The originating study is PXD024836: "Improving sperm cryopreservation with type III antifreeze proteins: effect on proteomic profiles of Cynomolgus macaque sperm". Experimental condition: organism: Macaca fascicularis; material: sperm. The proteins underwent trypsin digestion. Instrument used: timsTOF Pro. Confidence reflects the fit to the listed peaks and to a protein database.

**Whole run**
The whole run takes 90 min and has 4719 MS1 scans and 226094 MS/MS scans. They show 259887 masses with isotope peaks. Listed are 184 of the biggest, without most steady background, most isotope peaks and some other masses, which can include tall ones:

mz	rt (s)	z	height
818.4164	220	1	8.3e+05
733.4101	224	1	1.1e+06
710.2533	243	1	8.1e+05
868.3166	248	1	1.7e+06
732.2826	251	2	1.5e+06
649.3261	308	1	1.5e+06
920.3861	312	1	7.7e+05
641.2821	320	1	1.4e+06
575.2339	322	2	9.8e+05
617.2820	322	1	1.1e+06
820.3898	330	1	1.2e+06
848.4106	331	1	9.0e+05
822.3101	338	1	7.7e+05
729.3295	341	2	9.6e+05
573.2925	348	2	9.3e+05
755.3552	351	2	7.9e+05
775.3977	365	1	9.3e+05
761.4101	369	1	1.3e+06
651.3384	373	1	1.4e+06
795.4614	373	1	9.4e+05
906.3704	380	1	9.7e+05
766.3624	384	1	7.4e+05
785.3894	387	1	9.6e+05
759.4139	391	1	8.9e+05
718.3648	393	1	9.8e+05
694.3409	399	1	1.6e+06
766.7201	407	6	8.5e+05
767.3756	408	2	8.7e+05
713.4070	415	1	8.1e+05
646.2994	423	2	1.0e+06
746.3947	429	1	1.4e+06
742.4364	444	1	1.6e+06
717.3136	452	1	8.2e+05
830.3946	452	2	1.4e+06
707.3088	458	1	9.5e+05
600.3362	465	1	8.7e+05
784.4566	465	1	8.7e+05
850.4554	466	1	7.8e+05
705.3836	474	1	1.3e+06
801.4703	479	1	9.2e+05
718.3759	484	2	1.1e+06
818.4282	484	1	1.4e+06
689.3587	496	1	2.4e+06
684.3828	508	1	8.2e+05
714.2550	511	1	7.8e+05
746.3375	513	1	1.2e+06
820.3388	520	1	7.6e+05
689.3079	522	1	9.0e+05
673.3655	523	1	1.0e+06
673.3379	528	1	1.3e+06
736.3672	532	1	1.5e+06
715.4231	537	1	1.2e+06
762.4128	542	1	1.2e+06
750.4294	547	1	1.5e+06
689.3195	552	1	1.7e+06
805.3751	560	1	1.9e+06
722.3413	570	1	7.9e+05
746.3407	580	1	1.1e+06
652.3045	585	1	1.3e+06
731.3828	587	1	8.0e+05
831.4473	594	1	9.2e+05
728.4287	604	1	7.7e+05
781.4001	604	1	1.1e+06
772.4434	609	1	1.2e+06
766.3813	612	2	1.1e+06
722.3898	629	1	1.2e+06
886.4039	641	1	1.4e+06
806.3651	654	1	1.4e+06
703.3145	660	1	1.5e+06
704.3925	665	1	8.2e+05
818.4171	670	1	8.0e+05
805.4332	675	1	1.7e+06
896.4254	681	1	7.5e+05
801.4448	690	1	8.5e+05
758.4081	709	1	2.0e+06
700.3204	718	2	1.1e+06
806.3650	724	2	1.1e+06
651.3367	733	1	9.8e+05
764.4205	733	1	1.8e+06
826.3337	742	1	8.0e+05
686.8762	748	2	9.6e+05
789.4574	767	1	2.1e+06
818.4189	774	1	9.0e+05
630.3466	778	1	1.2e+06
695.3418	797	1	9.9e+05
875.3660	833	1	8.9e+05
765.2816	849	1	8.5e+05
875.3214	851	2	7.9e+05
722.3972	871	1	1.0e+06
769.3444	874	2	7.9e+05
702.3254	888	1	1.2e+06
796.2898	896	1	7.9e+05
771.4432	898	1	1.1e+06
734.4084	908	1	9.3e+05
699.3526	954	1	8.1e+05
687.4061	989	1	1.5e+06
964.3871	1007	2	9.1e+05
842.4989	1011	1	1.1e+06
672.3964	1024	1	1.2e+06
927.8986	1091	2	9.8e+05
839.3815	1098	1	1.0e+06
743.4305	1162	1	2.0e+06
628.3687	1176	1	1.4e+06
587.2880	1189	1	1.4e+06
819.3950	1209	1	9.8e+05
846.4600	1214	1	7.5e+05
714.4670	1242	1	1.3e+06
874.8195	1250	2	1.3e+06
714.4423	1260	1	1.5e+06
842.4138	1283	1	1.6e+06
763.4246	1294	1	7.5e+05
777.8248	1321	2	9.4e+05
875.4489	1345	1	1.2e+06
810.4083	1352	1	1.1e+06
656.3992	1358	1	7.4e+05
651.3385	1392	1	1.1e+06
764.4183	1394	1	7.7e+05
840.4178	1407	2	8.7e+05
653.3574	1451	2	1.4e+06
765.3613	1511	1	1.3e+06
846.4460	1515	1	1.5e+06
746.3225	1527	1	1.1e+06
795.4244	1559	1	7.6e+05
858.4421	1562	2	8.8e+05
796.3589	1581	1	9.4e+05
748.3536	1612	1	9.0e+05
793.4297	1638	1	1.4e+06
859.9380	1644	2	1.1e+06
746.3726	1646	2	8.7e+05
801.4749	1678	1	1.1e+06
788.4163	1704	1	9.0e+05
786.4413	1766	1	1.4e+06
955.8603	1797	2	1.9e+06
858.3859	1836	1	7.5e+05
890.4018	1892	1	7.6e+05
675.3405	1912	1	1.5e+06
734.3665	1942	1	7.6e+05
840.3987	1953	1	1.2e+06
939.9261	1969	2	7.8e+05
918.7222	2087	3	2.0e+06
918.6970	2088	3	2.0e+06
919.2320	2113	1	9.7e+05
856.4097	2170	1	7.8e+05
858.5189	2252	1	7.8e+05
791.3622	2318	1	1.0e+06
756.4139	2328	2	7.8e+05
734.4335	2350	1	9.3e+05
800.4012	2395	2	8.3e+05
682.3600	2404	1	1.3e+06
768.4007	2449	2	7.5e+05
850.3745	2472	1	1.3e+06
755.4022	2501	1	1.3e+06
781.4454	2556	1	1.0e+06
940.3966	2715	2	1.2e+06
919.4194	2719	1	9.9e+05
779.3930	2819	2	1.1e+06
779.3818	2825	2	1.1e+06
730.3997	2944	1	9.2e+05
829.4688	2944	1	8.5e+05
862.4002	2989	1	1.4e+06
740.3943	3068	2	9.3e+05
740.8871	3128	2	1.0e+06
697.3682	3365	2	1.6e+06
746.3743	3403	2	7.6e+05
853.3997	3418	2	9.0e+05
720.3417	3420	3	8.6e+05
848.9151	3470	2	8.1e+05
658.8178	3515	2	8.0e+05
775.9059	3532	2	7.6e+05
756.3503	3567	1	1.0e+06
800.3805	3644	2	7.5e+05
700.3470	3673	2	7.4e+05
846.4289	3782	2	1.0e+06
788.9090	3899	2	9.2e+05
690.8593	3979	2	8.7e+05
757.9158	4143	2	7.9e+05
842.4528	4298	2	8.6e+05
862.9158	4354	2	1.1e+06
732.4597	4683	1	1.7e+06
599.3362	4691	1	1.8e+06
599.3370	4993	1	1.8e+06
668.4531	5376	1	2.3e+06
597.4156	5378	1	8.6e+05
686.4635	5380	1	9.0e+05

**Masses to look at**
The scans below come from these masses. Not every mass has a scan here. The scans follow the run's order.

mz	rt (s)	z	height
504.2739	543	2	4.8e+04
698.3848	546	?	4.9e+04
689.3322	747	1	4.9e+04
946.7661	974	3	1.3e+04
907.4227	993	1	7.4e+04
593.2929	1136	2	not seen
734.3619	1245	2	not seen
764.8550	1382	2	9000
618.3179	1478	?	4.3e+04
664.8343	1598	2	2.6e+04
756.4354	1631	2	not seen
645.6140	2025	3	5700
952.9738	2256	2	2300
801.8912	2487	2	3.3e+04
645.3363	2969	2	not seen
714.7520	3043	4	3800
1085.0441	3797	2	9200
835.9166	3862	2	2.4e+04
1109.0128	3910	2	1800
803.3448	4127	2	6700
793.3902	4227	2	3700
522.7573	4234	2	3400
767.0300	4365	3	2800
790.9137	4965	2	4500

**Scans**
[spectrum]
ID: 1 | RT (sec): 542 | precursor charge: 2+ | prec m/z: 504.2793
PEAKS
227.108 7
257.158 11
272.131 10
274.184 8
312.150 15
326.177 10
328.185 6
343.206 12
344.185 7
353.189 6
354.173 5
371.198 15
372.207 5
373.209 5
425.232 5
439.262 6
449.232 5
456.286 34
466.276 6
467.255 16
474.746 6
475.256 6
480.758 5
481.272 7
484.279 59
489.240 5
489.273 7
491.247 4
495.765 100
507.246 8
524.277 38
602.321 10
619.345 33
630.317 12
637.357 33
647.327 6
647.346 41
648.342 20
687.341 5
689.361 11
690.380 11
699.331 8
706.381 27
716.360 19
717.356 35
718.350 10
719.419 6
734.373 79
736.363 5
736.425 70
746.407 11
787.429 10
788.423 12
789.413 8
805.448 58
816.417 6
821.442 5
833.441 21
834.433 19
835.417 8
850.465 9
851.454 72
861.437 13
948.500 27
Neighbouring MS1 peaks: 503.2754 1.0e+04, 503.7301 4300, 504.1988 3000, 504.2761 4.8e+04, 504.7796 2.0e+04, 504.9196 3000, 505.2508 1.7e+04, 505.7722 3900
Rank 1: RDVIYSVR
Confidence: 99%
Assignments: 257.158 = y2-NH3; 272.131 = b2; 274.184 = y2; 328.185 = internal-DVI; 343.206 = a3; 344.185 = y3-NH3; 353.189 = b3-H2O; 354.173 = b3-NH3; 371.198 = b3; 456.286 = a4; 466.276 = b4-H2O; 467.255 = b4-NH3; 484.279 = b4; 491.247 = internal-DVIY; 495.765 = p-NH3++; 507.246 = y4-NH3; 524.277 = y4; 619.345 = y5-H2O; 630.317 = b5-NH3; 637.357 = y5; 647.346 = b5; 706.381 = a6; 716.360 = b6-H2O; 717.356 = b6-NH3; 734.373 = b6; 736.425 = y6; 805.448 = a7; 816.417 = b7-NH3; 833.441 = b7; 834.433 = y7-NH3; 851.454 = y7

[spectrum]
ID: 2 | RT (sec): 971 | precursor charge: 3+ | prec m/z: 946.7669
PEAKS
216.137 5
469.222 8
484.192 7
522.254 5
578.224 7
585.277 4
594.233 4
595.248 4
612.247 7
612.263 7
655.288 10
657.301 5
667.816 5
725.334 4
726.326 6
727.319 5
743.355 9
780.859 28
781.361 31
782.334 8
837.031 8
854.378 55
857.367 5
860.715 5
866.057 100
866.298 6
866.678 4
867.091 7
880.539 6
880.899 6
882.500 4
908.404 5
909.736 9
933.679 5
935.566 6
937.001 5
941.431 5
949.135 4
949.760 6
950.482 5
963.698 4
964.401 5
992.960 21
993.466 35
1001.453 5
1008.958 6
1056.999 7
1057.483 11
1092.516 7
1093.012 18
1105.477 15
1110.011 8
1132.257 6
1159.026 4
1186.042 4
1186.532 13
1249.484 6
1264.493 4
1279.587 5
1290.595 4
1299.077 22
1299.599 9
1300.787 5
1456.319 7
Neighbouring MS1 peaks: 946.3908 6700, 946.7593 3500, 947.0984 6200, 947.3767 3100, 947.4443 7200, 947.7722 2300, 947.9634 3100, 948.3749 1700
Rank 1: LEPEGEAQPQAQPETKPEGT[Dehydrated]AM[Oxidation]QMSR
Confidence: 10%
Also possible: LEPEGEAQPQAQPETKPEGT[Dehydrated]AMQM[Oxidation]SR - 10%; LEPEGEAQPQAQPETKPEGTAMQM[Oxidation]S[Dehydrated]R - 5%; LEPEGEAQPQAQPETKPE[Dehydrated]GTAMQM[Oxidation]SR - 5%; something unlisted - 70%
Assignments for the leading candidate: 469.222 = b4; 612.263 = internal-PEGEAQ; 655.288 = b6; 667.816 = y12++; 726.326 = b7; 780.859 = y14++; 781.361 = y14++ iso1; 854.378 = b8; 866.057 = y24+++; 992.960 = y18++; 993.466 = y18++ iso1; 1056.999 = y19++; 1092.516 = y20++; 1105.477 = y10

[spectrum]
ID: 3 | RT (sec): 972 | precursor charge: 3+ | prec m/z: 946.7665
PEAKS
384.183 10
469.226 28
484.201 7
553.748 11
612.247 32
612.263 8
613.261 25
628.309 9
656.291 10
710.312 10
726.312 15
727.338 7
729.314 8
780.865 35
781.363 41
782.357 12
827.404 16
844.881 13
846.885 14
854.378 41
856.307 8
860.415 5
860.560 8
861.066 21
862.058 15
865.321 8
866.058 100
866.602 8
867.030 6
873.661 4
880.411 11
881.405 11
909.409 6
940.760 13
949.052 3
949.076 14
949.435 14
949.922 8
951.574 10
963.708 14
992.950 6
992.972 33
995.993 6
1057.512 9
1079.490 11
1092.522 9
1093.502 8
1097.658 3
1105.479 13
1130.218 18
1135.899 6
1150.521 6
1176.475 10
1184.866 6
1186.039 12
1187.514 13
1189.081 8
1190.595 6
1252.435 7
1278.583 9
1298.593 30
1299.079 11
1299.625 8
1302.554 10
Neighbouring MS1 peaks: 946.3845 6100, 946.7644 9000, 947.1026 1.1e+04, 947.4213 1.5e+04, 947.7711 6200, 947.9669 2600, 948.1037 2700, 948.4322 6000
Rank 1: LEPEGEAQPQAQPETKPEGT[Dehydrated]AM[Oxidation]QMSR
Confidence: 15%
Also possible: LEPEGEAQPQAQPETKPEGTAM[Oxidation]QMS[Dehydrated]R - 10%; LEPEGEAQPQAQPETKPE[Dehydrated]GTAM[Oxidation]QMSR - 5%; LEPEGEAQPQAQPETKPE[Dehydrated]GTAMQM[Oxidation]SR - 5%; something unlisted - 65%
Assignments for the leading candidate: 469.226 = b4; 484.201 = internal-PEGEA; 612.263 = internal-PEGEAQ; 780.865 = y14++; 781.363 = y14++ iso1; 844.881 = y15++; 854.378 = b8; 866.058 = y24+++; 880.411 = y16++; 940.760 = p-H2O+++; 992.972 = y18++; 1079.490 = b10; 1092.522 = y20++; 1105.479 = y10; 1150.521 = b11; 1278.583 = b12; 1298.593 = y24++

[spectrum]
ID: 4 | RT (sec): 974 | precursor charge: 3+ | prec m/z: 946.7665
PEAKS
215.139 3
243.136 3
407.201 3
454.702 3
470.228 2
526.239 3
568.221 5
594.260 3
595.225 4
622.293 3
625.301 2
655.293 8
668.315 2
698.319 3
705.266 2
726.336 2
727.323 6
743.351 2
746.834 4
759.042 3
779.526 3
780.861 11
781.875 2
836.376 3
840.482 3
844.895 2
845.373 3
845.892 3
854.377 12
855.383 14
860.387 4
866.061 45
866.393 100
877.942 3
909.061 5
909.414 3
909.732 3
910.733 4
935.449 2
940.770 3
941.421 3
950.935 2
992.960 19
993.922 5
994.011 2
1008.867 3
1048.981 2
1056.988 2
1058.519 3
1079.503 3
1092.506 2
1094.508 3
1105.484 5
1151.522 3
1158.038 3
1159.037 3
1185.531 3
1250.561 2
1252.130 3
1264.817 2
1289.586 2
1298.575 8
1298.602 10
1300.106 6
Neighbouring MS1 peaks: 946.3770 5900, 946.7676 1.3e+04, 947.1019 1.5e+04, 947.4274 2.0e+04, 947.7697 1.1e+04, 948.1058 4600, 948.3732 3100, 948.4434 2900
Rank 1: LEPEGEAQPQAQPETKPEGT[Dehydrated]AMQM[Oxidation]SR
Confidence: 10%
Also possible: LEPEGEAQPQAQPETKPE[Dehydrated]GTAM[Oxidation]QMSR - 5%; LEPEGEAQPQAQPETKPEGTAMQM[Oxidation]S[Dehydrated]R - 5%; LEPEGEAQPQAQPETKPE[Dehydrated]GTAMQM[Oxidation]SR - 5%; something unlisted - 75%
Assignments for the leading candidate: 215.139 = a2; 243.136 = b2; 655.293 = b6; 726.336 = b7; 780.861 = y14++; 836.376 = b8-H2O; 844.895 = y15++; 854.377 = b8; 866.061 = y24+++; 866.393 = y24+++ iso1; 935.449 = y17-H2O++; 940.770 = p-H2O+++; 992.960 = y18++; 1056.988 = y19++; 1079.503 = b10; 1092.506 = y20++; 1105.484 = y10; 1151.522 = b22++; 1185.531 = y22++; 1289.586 = y24-H2O++; 1298.602 = y24++

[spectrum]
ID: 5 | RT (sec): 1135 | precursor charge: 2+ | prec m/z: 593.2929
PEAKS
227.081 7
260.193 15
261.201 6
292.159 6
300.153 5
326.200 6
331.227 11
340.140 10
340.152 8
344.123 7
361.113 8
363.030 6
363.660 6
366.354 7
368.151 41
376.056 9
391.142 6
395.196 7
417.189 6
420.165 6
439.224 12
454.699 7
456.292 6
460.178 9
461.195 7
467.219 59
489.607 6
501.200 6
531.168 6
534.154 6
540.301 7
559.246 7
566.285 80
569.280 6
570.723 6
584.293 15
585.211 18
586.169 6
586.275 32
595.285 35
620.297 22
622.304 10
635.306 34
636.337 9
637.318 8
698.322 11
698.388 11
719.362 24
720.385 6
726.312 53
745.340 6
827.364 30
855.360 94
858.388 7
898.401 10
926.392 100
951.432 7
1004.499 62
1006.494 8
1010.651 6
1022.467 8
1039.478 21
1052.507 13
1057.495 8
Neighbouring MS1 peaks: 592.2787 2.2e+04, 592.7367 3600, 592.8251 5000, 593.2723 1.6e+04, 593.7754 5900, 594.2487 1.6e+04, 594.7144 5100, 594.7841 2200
Rank 1: QAGE[Dehydrated]VVC[Carbamidomethyl]EAIK
Confidence: 15%
Also possible: QAGE[Dehydrated]VVC[Carbamidomethyl]EALK - 15%; something unlisted - 70%
Assignments for the leading candidate: 260.193 = y2; 331.227 = y3; 361.113 = internal-C[Carbamidomethyl]EA; 368.151 = b4; 439.224 = a5; 460.178 = internal-VC[Carbamidomethyl]EA; 467.219 = b5; 566.285 = b6; 584.293 = p-H2O++; 620.297 = y5; 698.322 = a7; 719.362 = y6; 726.312 = b7; 827.364 = a8; 855.360 = b8; 898.401 = a9; 926.392 = b9; 1039.478 = b10

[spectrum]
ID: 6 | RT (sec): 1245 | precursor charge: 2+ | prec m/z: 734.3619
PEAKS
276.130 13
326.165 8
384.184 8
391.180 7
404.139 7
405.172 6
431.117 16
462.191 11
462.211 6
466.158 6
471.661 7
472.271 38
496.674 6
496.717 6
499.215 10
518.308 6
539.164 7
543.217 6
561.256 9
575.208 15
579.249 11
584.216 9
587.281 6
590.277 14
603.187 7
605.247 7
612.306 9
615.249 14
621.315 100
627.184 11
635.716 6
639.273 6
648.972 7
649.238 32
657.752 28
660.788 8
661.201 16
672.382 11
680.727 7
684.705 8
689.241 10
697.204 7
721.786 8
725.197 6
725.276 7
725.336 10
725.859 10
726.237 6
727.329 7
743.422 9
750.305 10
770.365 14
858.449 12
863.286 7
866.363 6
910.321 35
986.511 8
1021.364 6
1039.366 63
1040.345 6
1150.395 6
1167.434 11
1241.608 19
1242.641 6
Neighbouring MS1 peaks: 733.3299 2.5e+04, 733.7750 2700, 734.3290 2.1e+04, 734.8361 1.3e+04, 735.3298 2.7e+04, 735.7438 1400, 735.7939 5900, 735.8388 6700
Rank 1: PEPGTQDASIPVEK
Confidence: 90%
Assignments: 326.165 = internal-PVE; 384.184 = internal-PGTQ; 472.271 = y4; 612.306 = y12-H2O++; 621.315 = y12++; 672.382 = y6; 743.422 = y7; 858.449 = y8; 986.511 = y9; 1241.608 = y12

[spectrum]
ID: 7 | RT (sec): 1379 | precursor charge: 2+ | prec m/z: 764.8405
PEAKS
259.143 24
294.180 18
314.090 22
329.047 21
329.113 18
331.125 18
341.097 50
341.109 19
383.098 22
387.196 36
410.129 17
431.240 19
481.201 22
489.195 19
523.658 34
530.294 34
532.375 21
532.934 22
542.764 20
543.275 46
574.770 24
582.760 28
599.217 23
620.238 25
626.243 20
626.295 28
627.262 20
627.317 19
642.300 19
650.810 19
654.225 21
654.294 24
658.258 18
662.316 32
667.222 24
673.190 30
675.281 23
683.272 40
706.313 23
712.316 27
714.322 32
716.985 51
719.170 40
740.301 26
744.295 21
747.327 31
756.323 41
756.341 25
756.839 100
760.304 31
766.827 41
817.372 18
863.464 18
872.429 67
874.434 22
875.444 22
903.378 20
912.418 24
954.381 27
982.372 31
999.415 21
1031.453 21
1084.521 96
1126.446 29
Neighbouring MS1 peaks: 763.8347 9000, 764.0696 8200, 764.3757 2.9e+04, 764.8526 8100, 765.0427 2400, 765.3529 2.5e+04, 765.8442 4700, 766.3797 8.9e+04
Rank 1: no peptide assigned

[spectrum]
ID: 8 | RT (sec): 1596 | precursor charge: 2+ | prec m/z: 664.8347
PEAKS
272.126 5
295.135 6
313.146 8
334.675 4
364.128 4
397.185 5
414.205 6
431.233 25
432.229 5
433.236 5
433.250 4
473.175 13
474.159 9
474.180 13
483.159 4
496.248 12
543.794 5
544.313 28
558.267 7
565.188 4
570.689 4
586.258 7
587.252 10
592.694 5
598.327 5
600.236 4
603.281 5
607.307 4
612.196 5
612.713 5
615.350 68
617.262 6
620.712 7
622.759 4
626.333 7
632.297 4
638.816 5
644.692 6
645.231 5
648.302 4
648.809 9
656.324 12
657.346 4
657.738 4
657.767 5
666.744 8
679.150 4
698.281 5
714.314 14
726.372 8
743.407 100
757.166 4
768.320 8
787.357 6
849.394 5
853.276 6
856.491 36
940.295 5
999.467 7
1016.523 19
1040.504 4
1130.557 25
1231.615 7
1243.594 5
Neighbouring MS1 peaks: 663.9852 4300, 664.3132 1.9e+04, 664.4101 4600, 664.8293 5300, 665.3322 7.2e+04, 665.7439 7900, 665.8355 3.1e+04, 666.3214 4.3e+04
Rank 1: PTNC[Carbamidomethyl]IQAIAANR
Confidence: 99%
Assignments: 295.135 = b3-H2O; 313.146 = b3; 414.205 = y4-NH3; 431.233 = y4; 473.175 = b4; 544.313 = y5; 558.267 = a5; 586.258 = b5; 598.327 = y6-NH3; 607.307 = y11-H2O++; 615.350 = y6; 656.324 = p-NH3++; 714.314 = b6; 726.372 = y7-NH3; 743.407 = y7; 768.320 = b7-NH3; 856.491 = y8; 1016.523 = y9; 1040.504 = b10; 1130.557 = y10; 1231.615 = y11

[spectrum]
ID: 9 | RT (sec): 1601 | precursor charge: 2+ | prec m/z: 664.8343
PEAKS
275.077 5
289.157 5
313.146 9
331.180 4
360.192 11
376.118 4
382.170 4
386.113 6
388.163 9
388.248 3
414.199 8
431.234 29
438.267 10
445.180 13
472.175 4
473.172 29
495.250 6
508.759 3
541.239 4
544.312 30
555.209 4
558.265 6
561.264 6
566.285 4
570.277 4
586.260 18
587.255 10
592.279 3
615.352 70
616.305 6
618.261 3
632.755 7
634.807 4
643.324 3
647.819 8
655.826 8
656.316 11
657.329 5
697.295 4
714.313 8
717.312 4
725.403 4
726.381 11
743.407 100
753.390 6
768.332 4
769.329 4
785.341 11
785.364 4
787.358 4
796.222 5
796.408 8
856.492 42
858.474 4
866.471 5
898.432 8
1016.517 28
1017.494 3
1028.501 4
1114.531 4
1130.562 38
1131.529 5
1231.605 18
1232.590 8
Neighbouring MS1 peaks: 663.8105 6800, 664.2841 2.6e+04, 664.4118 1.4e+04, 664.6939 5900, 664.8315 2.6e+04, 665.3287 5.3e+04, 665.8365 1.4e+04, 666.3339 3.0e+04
The same precursor as scan 8 and at about the same time. Shared peaks include scan 8's y4, y5, y6, y7, y8, y9, y10 and y11.
Rank 1: PTNC[Carbamidomethyl]IQAIAANR
Confidence: 99%
Assignments: 275.077 = internal-NC[Carbamidomethyl]; 289.157 = y2; 313.146 = b3; 360.192 = y3; 414.199 = y4-NH3; 431.234 = y4; 445.180 = a4; 473.172 = b4; 508.759 = y9++; 544.312 = y5; 558.265 = a5; 586.260 = b5; 615.352 = y6; 616.305 = y11++; 655.826 = p-H2O++; 656.316 = p-NH3++; 697.295 = b6-NH3; 714.313 = b6; 726.381 = y7-NH3; 743.407 = y7; 768.332 = b7-NH3; 769.329 = b7-NH3 iso1; 785.364 = b7; 856.492 = y8; 898.432 = b8; 1016.517 = y9; 1130.562 = y10; 1231.605 = y11

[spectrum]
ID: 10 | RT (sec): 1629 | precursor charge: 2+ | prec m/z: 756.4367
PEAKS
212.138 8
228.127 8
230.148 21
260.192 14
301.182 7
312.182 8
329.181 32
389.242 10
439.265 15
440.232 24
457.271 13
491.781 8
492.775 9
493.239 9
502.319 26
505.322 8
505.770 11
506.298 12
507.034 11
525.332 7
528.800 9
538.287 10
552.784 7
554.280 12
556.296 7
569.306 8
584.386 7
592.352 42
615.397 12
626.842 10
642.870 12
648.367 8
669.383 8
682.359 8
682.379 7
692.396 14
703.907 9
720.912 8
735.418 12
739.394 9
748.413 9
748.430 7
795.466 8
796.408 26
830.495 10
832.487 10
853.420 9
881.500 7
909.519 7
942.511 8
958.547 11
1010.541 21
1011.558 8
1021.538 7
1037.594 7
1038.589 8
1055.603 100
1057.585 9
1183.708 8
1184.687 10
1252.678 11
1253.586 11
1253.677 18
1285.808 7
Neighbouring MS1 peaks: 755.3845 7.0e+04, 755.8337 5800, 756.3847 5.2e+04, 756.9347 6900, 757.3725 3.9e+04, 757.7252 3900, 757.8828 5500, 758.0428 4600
Rank 1: AGVTKPQTNLLELK
Confidence: 99%
Assignments: 212.138 = internal-TK-H2O; 230.148 = internal-TK; 260.192 = y2; 301.182 = a4; 329.181 = b4; 389.242 = y3; 439.265 = b5-H2O; 440.232 = b9-H2O++; 457.271 = b5; 502.319 = y4; 592.352 = y10++; 615.397 = y5; 626.842 = b12++; 642.870 = y11++; 682.379 = b7; 692.396 = y12++; 720.912 = y13++; 830.495 = y7; 958.547 = y8; 1010.541 = b10; 1037.594 = y9-H2O; 1038.589 = y9-NH3; 1055.603 = y9; 1183.708 = y10; 1252.678 = b12

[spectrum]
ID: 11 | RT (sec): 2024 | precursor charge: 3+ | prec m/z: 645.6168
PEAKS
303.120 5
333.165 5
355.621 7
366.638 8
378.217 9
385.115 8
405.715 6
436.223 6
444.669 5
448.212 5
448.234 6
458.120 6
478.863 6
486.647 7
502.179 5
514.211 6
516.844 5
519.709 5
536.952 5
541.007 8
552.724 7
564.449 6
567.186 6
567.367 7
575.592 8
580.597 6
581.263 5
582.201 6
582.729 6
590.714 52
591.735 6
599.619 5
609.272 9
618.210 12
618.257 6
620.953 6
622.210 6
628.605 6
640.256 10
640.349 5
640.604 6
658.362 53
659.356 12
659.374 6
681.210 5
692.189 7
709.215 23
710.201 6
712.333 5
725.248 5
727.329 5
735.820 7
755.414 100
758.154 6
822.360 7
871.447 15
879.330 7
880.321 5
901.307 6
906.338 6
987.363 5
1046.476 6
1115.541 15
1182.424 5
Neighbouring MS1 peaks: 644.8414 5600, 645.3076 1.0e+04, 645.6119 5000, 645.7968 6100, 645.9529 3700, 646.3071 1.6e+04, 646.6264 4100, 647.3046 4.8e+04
Rank 1: NC[Carbamidomethyl]HC[Carbamidomethyl]HIGWDPPLC[Carbamidomethyl]LR
Confidence: 90%
Assignments: 378.217 = y6++; 448.234 = y3; 458.120 = internal-C[Carbamidomethyl]HC[Carbamidomethyl]; 582.201 = b9-NH3++; 590.714 = b9++; 658.362 = y5; 692.189 = b5-NH3; 709.215 = b5; 735.820 = b12-NH3++; 755.414 = y6; 822.360 = y13-NH3++; 879.330 = b7

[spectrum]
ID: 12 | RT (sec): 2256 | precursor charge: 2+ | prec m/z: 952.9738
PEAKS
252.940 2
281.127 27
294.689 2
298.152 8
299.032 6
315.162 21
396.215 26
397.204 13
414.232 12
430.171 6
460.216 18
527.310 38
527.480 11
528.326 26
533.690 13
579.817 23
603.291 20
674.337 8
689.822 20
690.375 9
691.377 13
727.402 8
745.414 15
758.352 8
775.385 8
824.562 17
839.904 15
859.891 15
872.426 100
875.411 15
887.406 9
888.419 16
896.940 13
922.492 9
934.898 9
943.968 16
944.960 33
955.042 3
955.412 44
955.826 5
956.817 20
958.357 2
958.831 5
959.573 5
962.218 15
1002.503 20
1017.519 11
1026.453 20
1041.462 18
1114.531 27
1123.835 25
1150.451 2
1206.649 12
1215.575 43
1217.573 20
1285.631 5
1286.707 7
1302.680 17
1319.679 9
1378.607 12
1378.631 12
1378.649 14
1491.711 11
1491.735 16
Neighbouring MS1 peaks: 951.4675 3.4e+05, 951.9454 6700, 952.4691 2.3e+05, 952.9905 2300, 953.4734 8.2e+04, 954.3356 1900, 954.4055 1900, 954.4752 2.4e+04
Rank 1: LNSVIYTNQPTAQYHR
Confidence: 99%
Assignments: 315.162 = b3; 396.215 = b4-H2O; 397.204 = b4-NH3; 414.232 = b4; 527.310 = b5; 603.291 = y4; 674.337 = y5; 689.822 = y11++; 690.375 = b6; 758.352 = y6-NH3; 775.385 = y6; 872.426 = y7; 943.968 = p-H2O++; 1114.531 = y9; 1215.575 = y10; 1285.631 = b12-NH3; 1302.680 = b12; 1378.649 = y11; 1491.735 = y12

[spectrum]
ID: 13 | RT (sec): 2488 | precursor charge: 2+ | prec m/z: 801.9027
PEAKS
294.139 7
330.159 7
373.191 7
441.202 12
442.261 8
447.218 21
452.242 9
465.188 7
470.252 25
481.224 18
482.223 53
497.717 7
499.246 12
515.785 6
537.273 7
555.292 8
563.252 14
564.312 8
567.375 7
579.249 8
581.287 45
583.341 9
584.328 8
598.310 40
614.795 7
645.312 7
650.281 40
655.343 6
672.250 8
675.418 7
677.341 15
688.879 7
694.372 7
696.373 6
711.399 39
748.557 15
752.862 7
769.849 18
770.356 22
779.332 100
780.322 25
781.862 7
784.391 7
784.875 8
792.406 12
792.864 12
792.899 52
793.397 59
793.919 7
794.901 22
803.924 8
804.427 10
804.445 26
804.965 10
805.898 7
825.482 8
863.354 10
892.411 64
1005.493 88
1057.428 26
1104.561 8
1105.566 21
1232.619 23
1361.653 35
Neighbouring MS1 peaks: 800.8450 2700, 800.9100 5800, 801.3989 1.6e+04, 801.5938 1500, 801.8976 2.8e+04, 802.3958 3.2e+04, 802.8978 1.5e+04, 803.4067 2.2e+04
Rank 1: QIEQVLIESEQMR
Confidence: 99%
Assignments: 482.223 = b4-NH3; 499.246 = b4; 563.252 = y4; 581.287 = b5-NH3; 598.310 = b5; 650.281 = y5; 694.372 = b6-NH3; 711.399 = b6; 779.332 = y6; 792.899 = p-H2O++; 793.397 = p-NH3++; 892.411 = y7; 1005.493 = y8; 1104.561 = y9; 1232.619 = y10; 1361.653 = y11

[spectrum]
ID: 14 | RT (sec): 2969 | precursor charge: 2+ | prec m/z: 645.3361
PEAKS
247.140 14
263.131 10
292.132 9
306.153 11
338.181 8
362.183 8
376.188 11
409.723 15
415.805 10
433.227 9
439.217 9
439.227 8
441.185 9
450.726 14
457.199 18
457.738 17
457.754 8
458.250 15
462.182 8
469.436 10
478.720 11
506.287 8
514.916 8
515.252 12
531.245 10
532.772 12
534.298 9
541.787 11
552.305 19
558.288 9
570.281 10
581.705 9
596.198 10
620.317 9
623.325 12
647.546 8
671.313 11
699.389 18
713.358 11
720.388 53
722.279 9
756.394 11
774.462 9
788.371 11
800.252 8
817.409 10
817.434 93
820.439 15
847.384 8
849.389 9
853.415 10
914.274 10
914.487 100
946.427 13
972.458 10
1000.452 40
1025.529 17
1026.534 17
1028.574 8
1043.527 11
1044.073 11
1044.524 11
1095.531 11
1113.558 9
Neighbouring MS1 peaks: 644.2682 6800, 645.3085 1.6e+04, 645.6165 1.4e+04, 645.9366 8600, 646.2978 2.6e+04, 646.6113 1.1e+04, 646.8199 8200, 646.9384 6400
Rank 1: FVEPPPFDLTK
Confidence: 90%
Assignments: 247.140 = b2; 376.188 = b3; 439.227 = internal-PPPF; 457.199 = internal-PPFD; 457.754 = y8++; 458.250 = y4-H2O; 570.281 = b5; 623.325 = y5; 720.388 = y6; 817.434 = y7; 914.487 = y8; 1025.529 = y9-H2O; 1026.534 = y9-H2O iso1; 1043.527 = y9; 1044.524 = y9 iso1

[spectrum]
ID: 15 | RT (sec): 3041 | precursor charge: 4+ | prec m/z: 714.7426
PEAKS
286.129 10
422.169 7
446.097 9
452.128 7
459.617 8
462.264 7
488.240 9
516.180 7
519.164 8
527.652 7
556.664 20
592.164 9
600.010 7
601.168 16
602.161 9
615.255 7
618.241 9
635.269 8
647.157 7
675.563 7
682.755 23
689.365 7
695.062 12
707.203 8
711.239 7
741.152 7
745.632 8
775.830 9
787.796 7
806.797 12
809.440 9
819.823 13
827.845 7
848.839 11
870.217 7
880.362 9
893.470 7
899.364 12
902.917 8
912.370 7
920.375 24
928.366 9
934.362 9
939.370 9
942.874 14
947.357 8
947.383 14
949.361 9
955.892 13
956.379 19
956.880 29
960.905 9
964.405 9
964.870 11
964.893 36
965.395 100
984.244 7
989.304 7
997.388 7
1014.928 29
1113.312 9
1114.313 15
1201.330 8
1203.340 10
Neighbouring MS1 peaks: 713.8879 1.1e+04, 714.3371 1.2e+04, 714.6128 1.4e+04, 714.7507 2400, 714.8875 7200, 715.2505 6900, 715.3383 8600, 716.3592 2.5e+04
Rank 1: no confident match

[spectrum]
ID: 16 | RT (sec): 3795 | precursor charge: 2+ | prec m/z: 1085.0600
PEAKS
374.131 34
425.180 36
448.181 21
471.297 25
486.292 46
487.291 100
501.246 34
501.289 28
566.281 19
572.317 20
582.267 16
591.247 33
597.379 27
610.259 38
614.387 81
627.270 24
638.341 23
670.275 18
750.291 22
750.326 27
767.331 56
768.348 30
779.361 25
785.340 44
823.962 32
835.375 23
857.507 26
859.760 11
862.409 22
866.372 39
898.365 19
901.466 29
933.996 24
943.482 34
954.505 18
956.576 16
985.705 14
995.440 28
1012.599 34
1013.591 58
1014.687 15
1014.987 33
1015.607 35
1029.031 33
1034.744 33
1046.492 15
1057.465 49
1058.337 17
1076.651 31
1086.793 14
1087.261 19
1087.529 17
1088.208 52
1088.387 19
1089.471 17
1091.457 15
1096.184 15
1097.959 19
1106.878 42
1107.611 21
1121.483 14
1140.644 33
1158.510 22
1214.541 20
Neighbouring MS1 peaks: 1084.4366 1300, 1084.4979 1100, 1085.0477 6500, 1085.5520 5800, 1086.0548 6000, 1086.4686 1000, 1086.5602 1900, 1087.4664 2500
Rank 1: NFYTTSAMLQGVLEKPLEK
Confidence: 99%
Assignments: 425.180 = b3; 486.292 = y4; 614.387 = y5; 627.270 = b5; 767.331 = b7-H2O; 785.340 = b7; 898.365 = b8-H2O; 954.505 = y17++; 1012.599 = y9; 1140.644 = y10; 1214.541 = b11

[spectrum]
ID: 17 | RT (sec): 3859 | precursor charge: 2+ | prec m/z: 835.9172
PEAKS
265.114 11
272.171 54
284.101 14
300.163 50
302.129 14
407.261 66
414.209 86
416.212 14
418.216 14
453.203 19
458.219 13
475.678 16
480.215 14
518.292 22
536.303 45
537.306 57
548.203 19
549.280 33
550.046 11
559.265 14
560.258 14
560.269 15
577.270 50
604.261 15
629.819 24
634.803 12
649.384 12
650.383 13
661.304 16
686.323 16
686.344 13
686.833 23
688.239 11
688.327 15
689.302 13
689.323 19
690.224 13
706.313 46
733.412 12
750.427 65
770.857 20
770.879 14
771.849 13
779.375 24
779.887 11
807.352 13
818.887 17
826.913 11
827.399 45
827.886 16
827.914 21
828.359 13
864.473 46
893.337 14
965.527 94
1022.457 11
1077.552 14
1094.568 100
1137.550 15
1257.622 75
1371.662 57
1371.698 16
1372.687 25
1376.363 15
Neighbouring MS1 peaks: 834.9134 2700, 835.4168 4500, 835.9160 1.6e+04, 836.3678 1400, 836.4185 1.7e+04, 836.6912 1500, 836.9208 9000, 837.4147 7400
Rank 1: LWNYETNTLELFK
Confidence: 50%
Also possible: IWNYETNTLELFK - 50%
Assignments for the leading candidate: 272.171 = a2; 300.163 = b2; 407.261 = y3; 414.209 = b3; 458.219 = internal-NTLE; 518.292 = y4-H2O; 536.303 = y4; 549.280 = a4; 559.265 = b4-H2O; 577.270 = b4; 649.384 = y5; 686.344 = y11++; 706.313 = b5; 733.412 = y6-NH3; 750.427 = y6; 770.857 = y12-NH3++; 779.375 = y12++; 807.352 = b6; 826.913 = p-H2O++; 827.399 = p-NH3++; 864.473 = y7; 965.527 = y8; 1022.457 = b8; 1094.568 = y9; 1257.622 = y10; 1371.662 = y11

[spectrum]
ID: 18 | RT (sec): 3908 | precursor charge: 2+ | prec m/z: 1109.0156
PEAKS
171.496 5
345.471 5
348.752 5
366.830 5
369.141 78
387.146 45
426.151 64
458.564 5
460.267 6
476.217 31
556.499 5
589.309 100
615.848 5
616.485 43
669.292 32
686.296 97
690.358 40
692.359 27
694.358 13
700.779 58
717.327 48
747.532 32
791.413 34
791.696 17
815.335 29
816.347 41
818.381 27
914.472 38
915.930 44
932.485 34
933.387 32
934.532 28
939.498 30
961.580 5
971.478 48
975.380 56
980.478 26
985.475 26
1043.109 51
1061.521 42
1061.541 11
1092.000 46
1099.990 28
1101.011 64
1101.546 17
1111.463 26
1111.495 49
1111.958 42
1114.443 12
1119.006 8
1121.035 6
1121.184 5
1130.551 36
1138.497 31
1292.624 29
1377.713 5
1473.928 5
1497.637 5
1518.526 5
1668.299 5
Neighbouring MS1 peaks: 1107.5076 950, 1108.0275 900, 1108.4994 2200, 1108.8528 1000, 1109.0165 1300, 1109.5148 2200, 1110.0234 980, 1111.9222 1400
Rank 1: EQEGIEENNLEELTEELAK
Confidence: 90%
Assignments: 369.141 = b3-H2O; 387.146 = b3; 426.151 = b4-H2O; 460.267 = y4; 589.309 = y5; 686.296 = b6; 690.358 = y6; 815.335 = b7; 914.472 = y8-H2O; 915.930 = y16++; 932.485 = y8; 971.478 = y17-H2O++; 980.478 = y17++; 1061.541 = y9; 1099.990 = p-H2O++; 1138.497 = b10-H2O

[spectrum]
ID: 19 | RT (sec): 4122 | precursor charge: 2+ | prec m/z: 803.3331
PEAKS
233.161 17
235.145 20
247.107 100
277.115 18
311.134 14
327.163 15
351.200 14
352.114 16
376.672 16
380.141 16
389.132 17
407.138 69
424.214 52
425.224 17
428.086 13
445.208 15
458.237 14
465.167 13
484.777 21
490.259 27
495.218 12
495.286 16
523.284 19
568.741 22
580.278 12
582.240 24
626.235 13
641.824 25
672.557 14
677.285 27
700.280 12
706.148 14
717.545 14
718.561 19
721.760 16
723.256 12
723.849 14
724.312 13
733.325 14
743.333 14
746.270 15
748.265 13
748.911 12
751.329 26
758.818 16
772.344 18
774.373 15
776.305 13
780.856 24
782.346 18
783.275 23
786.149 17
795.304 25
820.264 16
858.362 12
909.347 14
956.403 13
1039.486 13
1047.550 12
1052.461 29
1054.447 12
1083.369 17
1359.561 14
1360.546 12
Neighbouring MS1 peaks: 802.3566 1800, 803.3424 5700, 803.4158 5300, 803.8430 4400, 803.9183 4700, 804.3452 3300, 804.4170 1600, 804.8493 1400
Rank 1: LFYVGDGANDFC[Carbamidomethyl]PM
Confidence: 75%
Also possible: something unlisted - 25%
Assignments: 233.161 = a2; 247.107 = y2; 407.138 = y3; 424.214 = b3; 523.284 = b4; 783.275 = y6; 1052.461 = b10; 1083.369 = y10; 1359.561 = b12

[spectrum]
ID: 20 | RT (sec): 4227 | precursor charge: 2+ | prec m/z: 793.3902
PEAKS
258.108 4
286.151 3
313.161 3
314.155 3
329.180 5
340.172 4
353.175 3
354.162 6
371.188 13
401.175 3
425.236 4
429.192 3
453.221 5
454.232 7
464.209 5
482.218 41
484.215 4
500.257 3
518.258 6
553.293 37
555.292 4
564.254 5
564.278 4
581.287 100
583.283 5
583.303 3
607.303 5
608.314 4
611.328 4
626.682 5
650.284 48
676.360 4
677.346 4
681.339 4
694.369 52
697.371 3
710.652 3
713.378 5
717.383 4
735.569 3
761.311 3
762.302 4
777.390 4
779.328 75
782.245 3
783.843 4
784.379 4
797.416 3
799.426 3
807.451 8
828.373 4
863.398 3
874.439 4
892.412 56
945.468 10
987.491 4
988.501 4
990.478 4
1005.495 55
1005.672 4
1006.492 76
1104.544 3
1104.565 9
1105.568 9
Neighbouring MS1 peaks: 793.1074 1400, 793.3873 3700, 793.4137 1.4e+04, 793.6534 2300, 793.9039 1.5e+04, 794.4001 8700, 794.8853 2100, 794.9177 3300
Compared with scan 13, the neutral mass is about 17.02 Da lighter. Shared peaks include scan 13's y5, y6, y7, y8 and y9. Moved by the same mass: that scan's b4 to 482.218, b5 to 581.287, b6 to 694.369.
Rank 1: [Gln->pyro-Glu]-QIEQVLIESEQMR
Confidence: 99%
Assignments: 258.108 = internal-EQ; 354.162 = b3; 371.188 = internal-IEQ; 464.209 = b4-H2O; 482.218 = b4; 553.293 = a5; 564.254 = b5-NH3; 581.287 = b5; 650.284 = y5; 676.360 = b6-H2O; 677.346 = b6-NH3; 681.339 = y11++; 694.369 = b6; 761.311 = y6-H2O; 762.302 = y6-NH3; 779.328 = y6; 784.379 = p-H2O++; 807.451 = b7; 892.412 = y7; 987.491 = y8-H2O; 988.501 = y8-H2O iso1; 1005.495 = y8; 1006.492 = b9-NH3; 1104.565 = y9; 1105.568 = y9 iso1

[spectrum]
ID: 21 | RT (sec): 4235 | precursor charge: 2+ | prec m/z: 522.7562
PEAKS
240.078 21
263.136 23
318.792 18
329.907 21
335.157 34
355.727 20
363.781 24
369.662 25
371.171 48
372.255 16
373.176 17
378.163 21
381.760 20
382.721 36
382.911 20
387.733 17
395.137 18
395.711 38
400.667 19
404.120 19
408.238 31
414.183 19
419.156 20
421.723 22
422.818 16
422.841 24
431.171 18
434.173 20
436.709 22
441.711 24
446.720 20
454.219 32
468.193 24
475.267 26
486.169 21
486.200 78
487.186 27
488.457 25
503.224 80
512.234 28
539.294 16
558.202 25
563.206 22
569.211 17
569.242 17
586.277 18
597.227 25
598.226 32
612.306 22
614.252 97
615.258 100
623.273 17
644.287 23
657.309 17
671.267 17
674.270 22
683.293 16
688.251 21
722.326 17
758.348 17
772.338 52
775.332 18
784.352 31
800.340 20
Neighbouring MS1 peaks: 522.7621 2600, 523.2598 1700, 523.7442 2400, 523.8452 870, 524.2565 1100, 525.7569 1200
Rank 1: C[Carbamidomethyl]PIDQWIL
Confidence: 90%
Assignments: 240.078 = b2-H2O; 371.171 = b3; 468.193 = b4-H2O; 486.200 = b4; 597.227 = b5-NH3; 614.252 = b5; 800.340 = b6

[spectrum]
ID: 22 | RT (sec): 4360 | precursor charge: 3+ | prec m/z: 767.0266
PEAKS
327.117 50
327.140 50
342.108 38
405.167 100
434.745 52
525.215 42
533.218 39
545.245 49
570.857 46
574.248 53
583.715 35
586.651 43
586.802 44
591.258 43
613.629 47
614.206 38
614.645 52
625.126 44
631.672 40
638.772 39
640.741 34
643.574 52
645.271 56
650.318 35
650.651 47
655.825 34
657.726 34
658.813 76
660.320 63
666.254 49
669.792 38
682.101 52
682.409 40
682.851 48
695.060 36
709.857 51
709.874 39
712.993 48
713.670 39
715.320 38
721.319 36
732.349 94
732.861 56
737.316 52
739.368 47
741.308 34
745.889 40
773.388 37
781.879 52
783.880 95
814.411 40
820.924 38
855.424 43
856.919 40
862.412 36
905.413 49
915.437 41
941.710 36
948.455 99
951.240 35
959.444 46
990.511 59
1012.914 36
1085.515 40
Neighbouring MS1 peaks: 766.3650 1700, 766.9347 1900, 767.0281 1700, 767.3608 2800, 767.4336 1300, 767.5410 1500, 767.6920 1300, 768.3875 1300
Rank 1: SGPFGQIFRPDNFVFGQSGAGN
Confidence: 80%
Also possible: something unlisted - 20%
Assignments: 405.167 = y5; 533.218 = y6; 574.248 = b6; 650.318 = b12-NH3++; 658.813 = b12++; 732.349 = b13++; 737.316 = y8; 773.388 = b14-NH3++; 781.879 = b14++; 855.424 = b15++; 990.511 = b9

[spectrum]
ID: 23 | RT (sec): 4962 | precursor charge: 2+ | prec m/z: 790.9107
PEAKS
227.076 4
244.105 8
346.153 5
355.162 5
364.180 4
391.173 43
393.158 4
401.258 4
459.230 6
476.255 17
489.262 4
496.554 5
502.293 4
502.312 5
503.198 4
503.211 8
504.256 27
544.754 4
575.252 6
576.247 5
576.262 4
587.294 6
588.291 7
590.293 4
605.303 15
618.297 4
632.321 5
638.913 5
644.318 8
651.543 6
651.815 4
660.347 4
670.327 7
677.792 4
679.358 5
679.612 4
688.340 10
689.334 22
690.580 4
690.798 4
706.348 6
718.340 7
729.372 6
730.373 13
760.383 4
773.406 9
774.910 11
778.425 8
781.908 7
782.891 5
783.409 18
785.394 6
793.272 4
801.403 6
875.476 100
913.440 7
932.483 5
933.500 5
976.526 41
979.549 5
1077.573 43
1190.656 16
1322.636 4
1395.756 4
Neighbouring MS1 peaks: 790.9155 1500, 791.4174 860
Rank 1: WGFLTTPFEELIK
Confidence: 99%
Assignments: 244.105 = b2; 391.173 = b3; 503.211 = internal-PFEE; 504.256 = b4; 587.294 = b5-H2O; 605.303 = b5; 688.340 = b6-H2O; 706.348 = b6; 729.372 = internal-PFEELI; 778.425 = y6; 781.908 = p-H2O++; 785.394 = b7-H2O; 875.476 = y7; 976.526 = y8; 1077.573 = y9; 1190.656 = y10

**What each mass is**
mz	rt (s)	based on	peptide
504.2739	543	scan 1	RDVIYSVR
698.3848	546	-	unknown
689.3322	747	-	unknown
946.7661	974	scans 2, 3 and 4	LEPEGEAQPQAQPETKPEGT[Dehydrated]AM[Oxidation]QMSR (only a guess)
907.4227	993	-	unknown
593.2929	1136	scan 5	QAGE[Dehydrated]VVC[Carbamidomethyl]EAIK (only a guess)
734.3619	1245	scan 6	PEPGTQDASIPVEK
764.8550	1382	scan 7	unknown
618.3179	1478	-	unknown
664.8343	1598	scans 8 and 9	PTNC[Carbamidomethyl]IQAIAANR
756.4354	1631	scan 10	AGVTKPQTNLLELK
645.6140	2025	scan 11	NC[Carbamidomethyl]HC[Carbamidomethyl]HIGWDPPLC[Carbamidomethyl]LR
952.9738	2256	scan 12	LNSVIYTNQPTAQYHR
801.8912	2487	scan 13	QIEQVLIESEQMR
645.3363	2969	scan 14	FVEPPPFDLTK
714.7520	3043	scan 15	unknown
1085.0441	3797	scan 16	NFYTTSAMLQGVLEKPLEK
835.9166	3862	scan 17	LWNYETNTLELFK (I or L uncertain)
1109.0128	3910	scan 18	EQEGIEENNLEELTEELAK
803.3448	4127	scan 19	LFYVGDGANDFC[Carbamidomethyl]PM (uncertain)
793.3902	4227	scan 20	[Gln->pyro-Glu]-QIEQVLIESEQMR
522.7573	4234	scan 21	C[Carbamidomethyl]PIDQWIL
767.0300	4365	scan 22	SGPFGQIFRPDNFVFGQSGAGN (uncertain)
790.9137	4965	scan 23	WGFLTTPFEELIK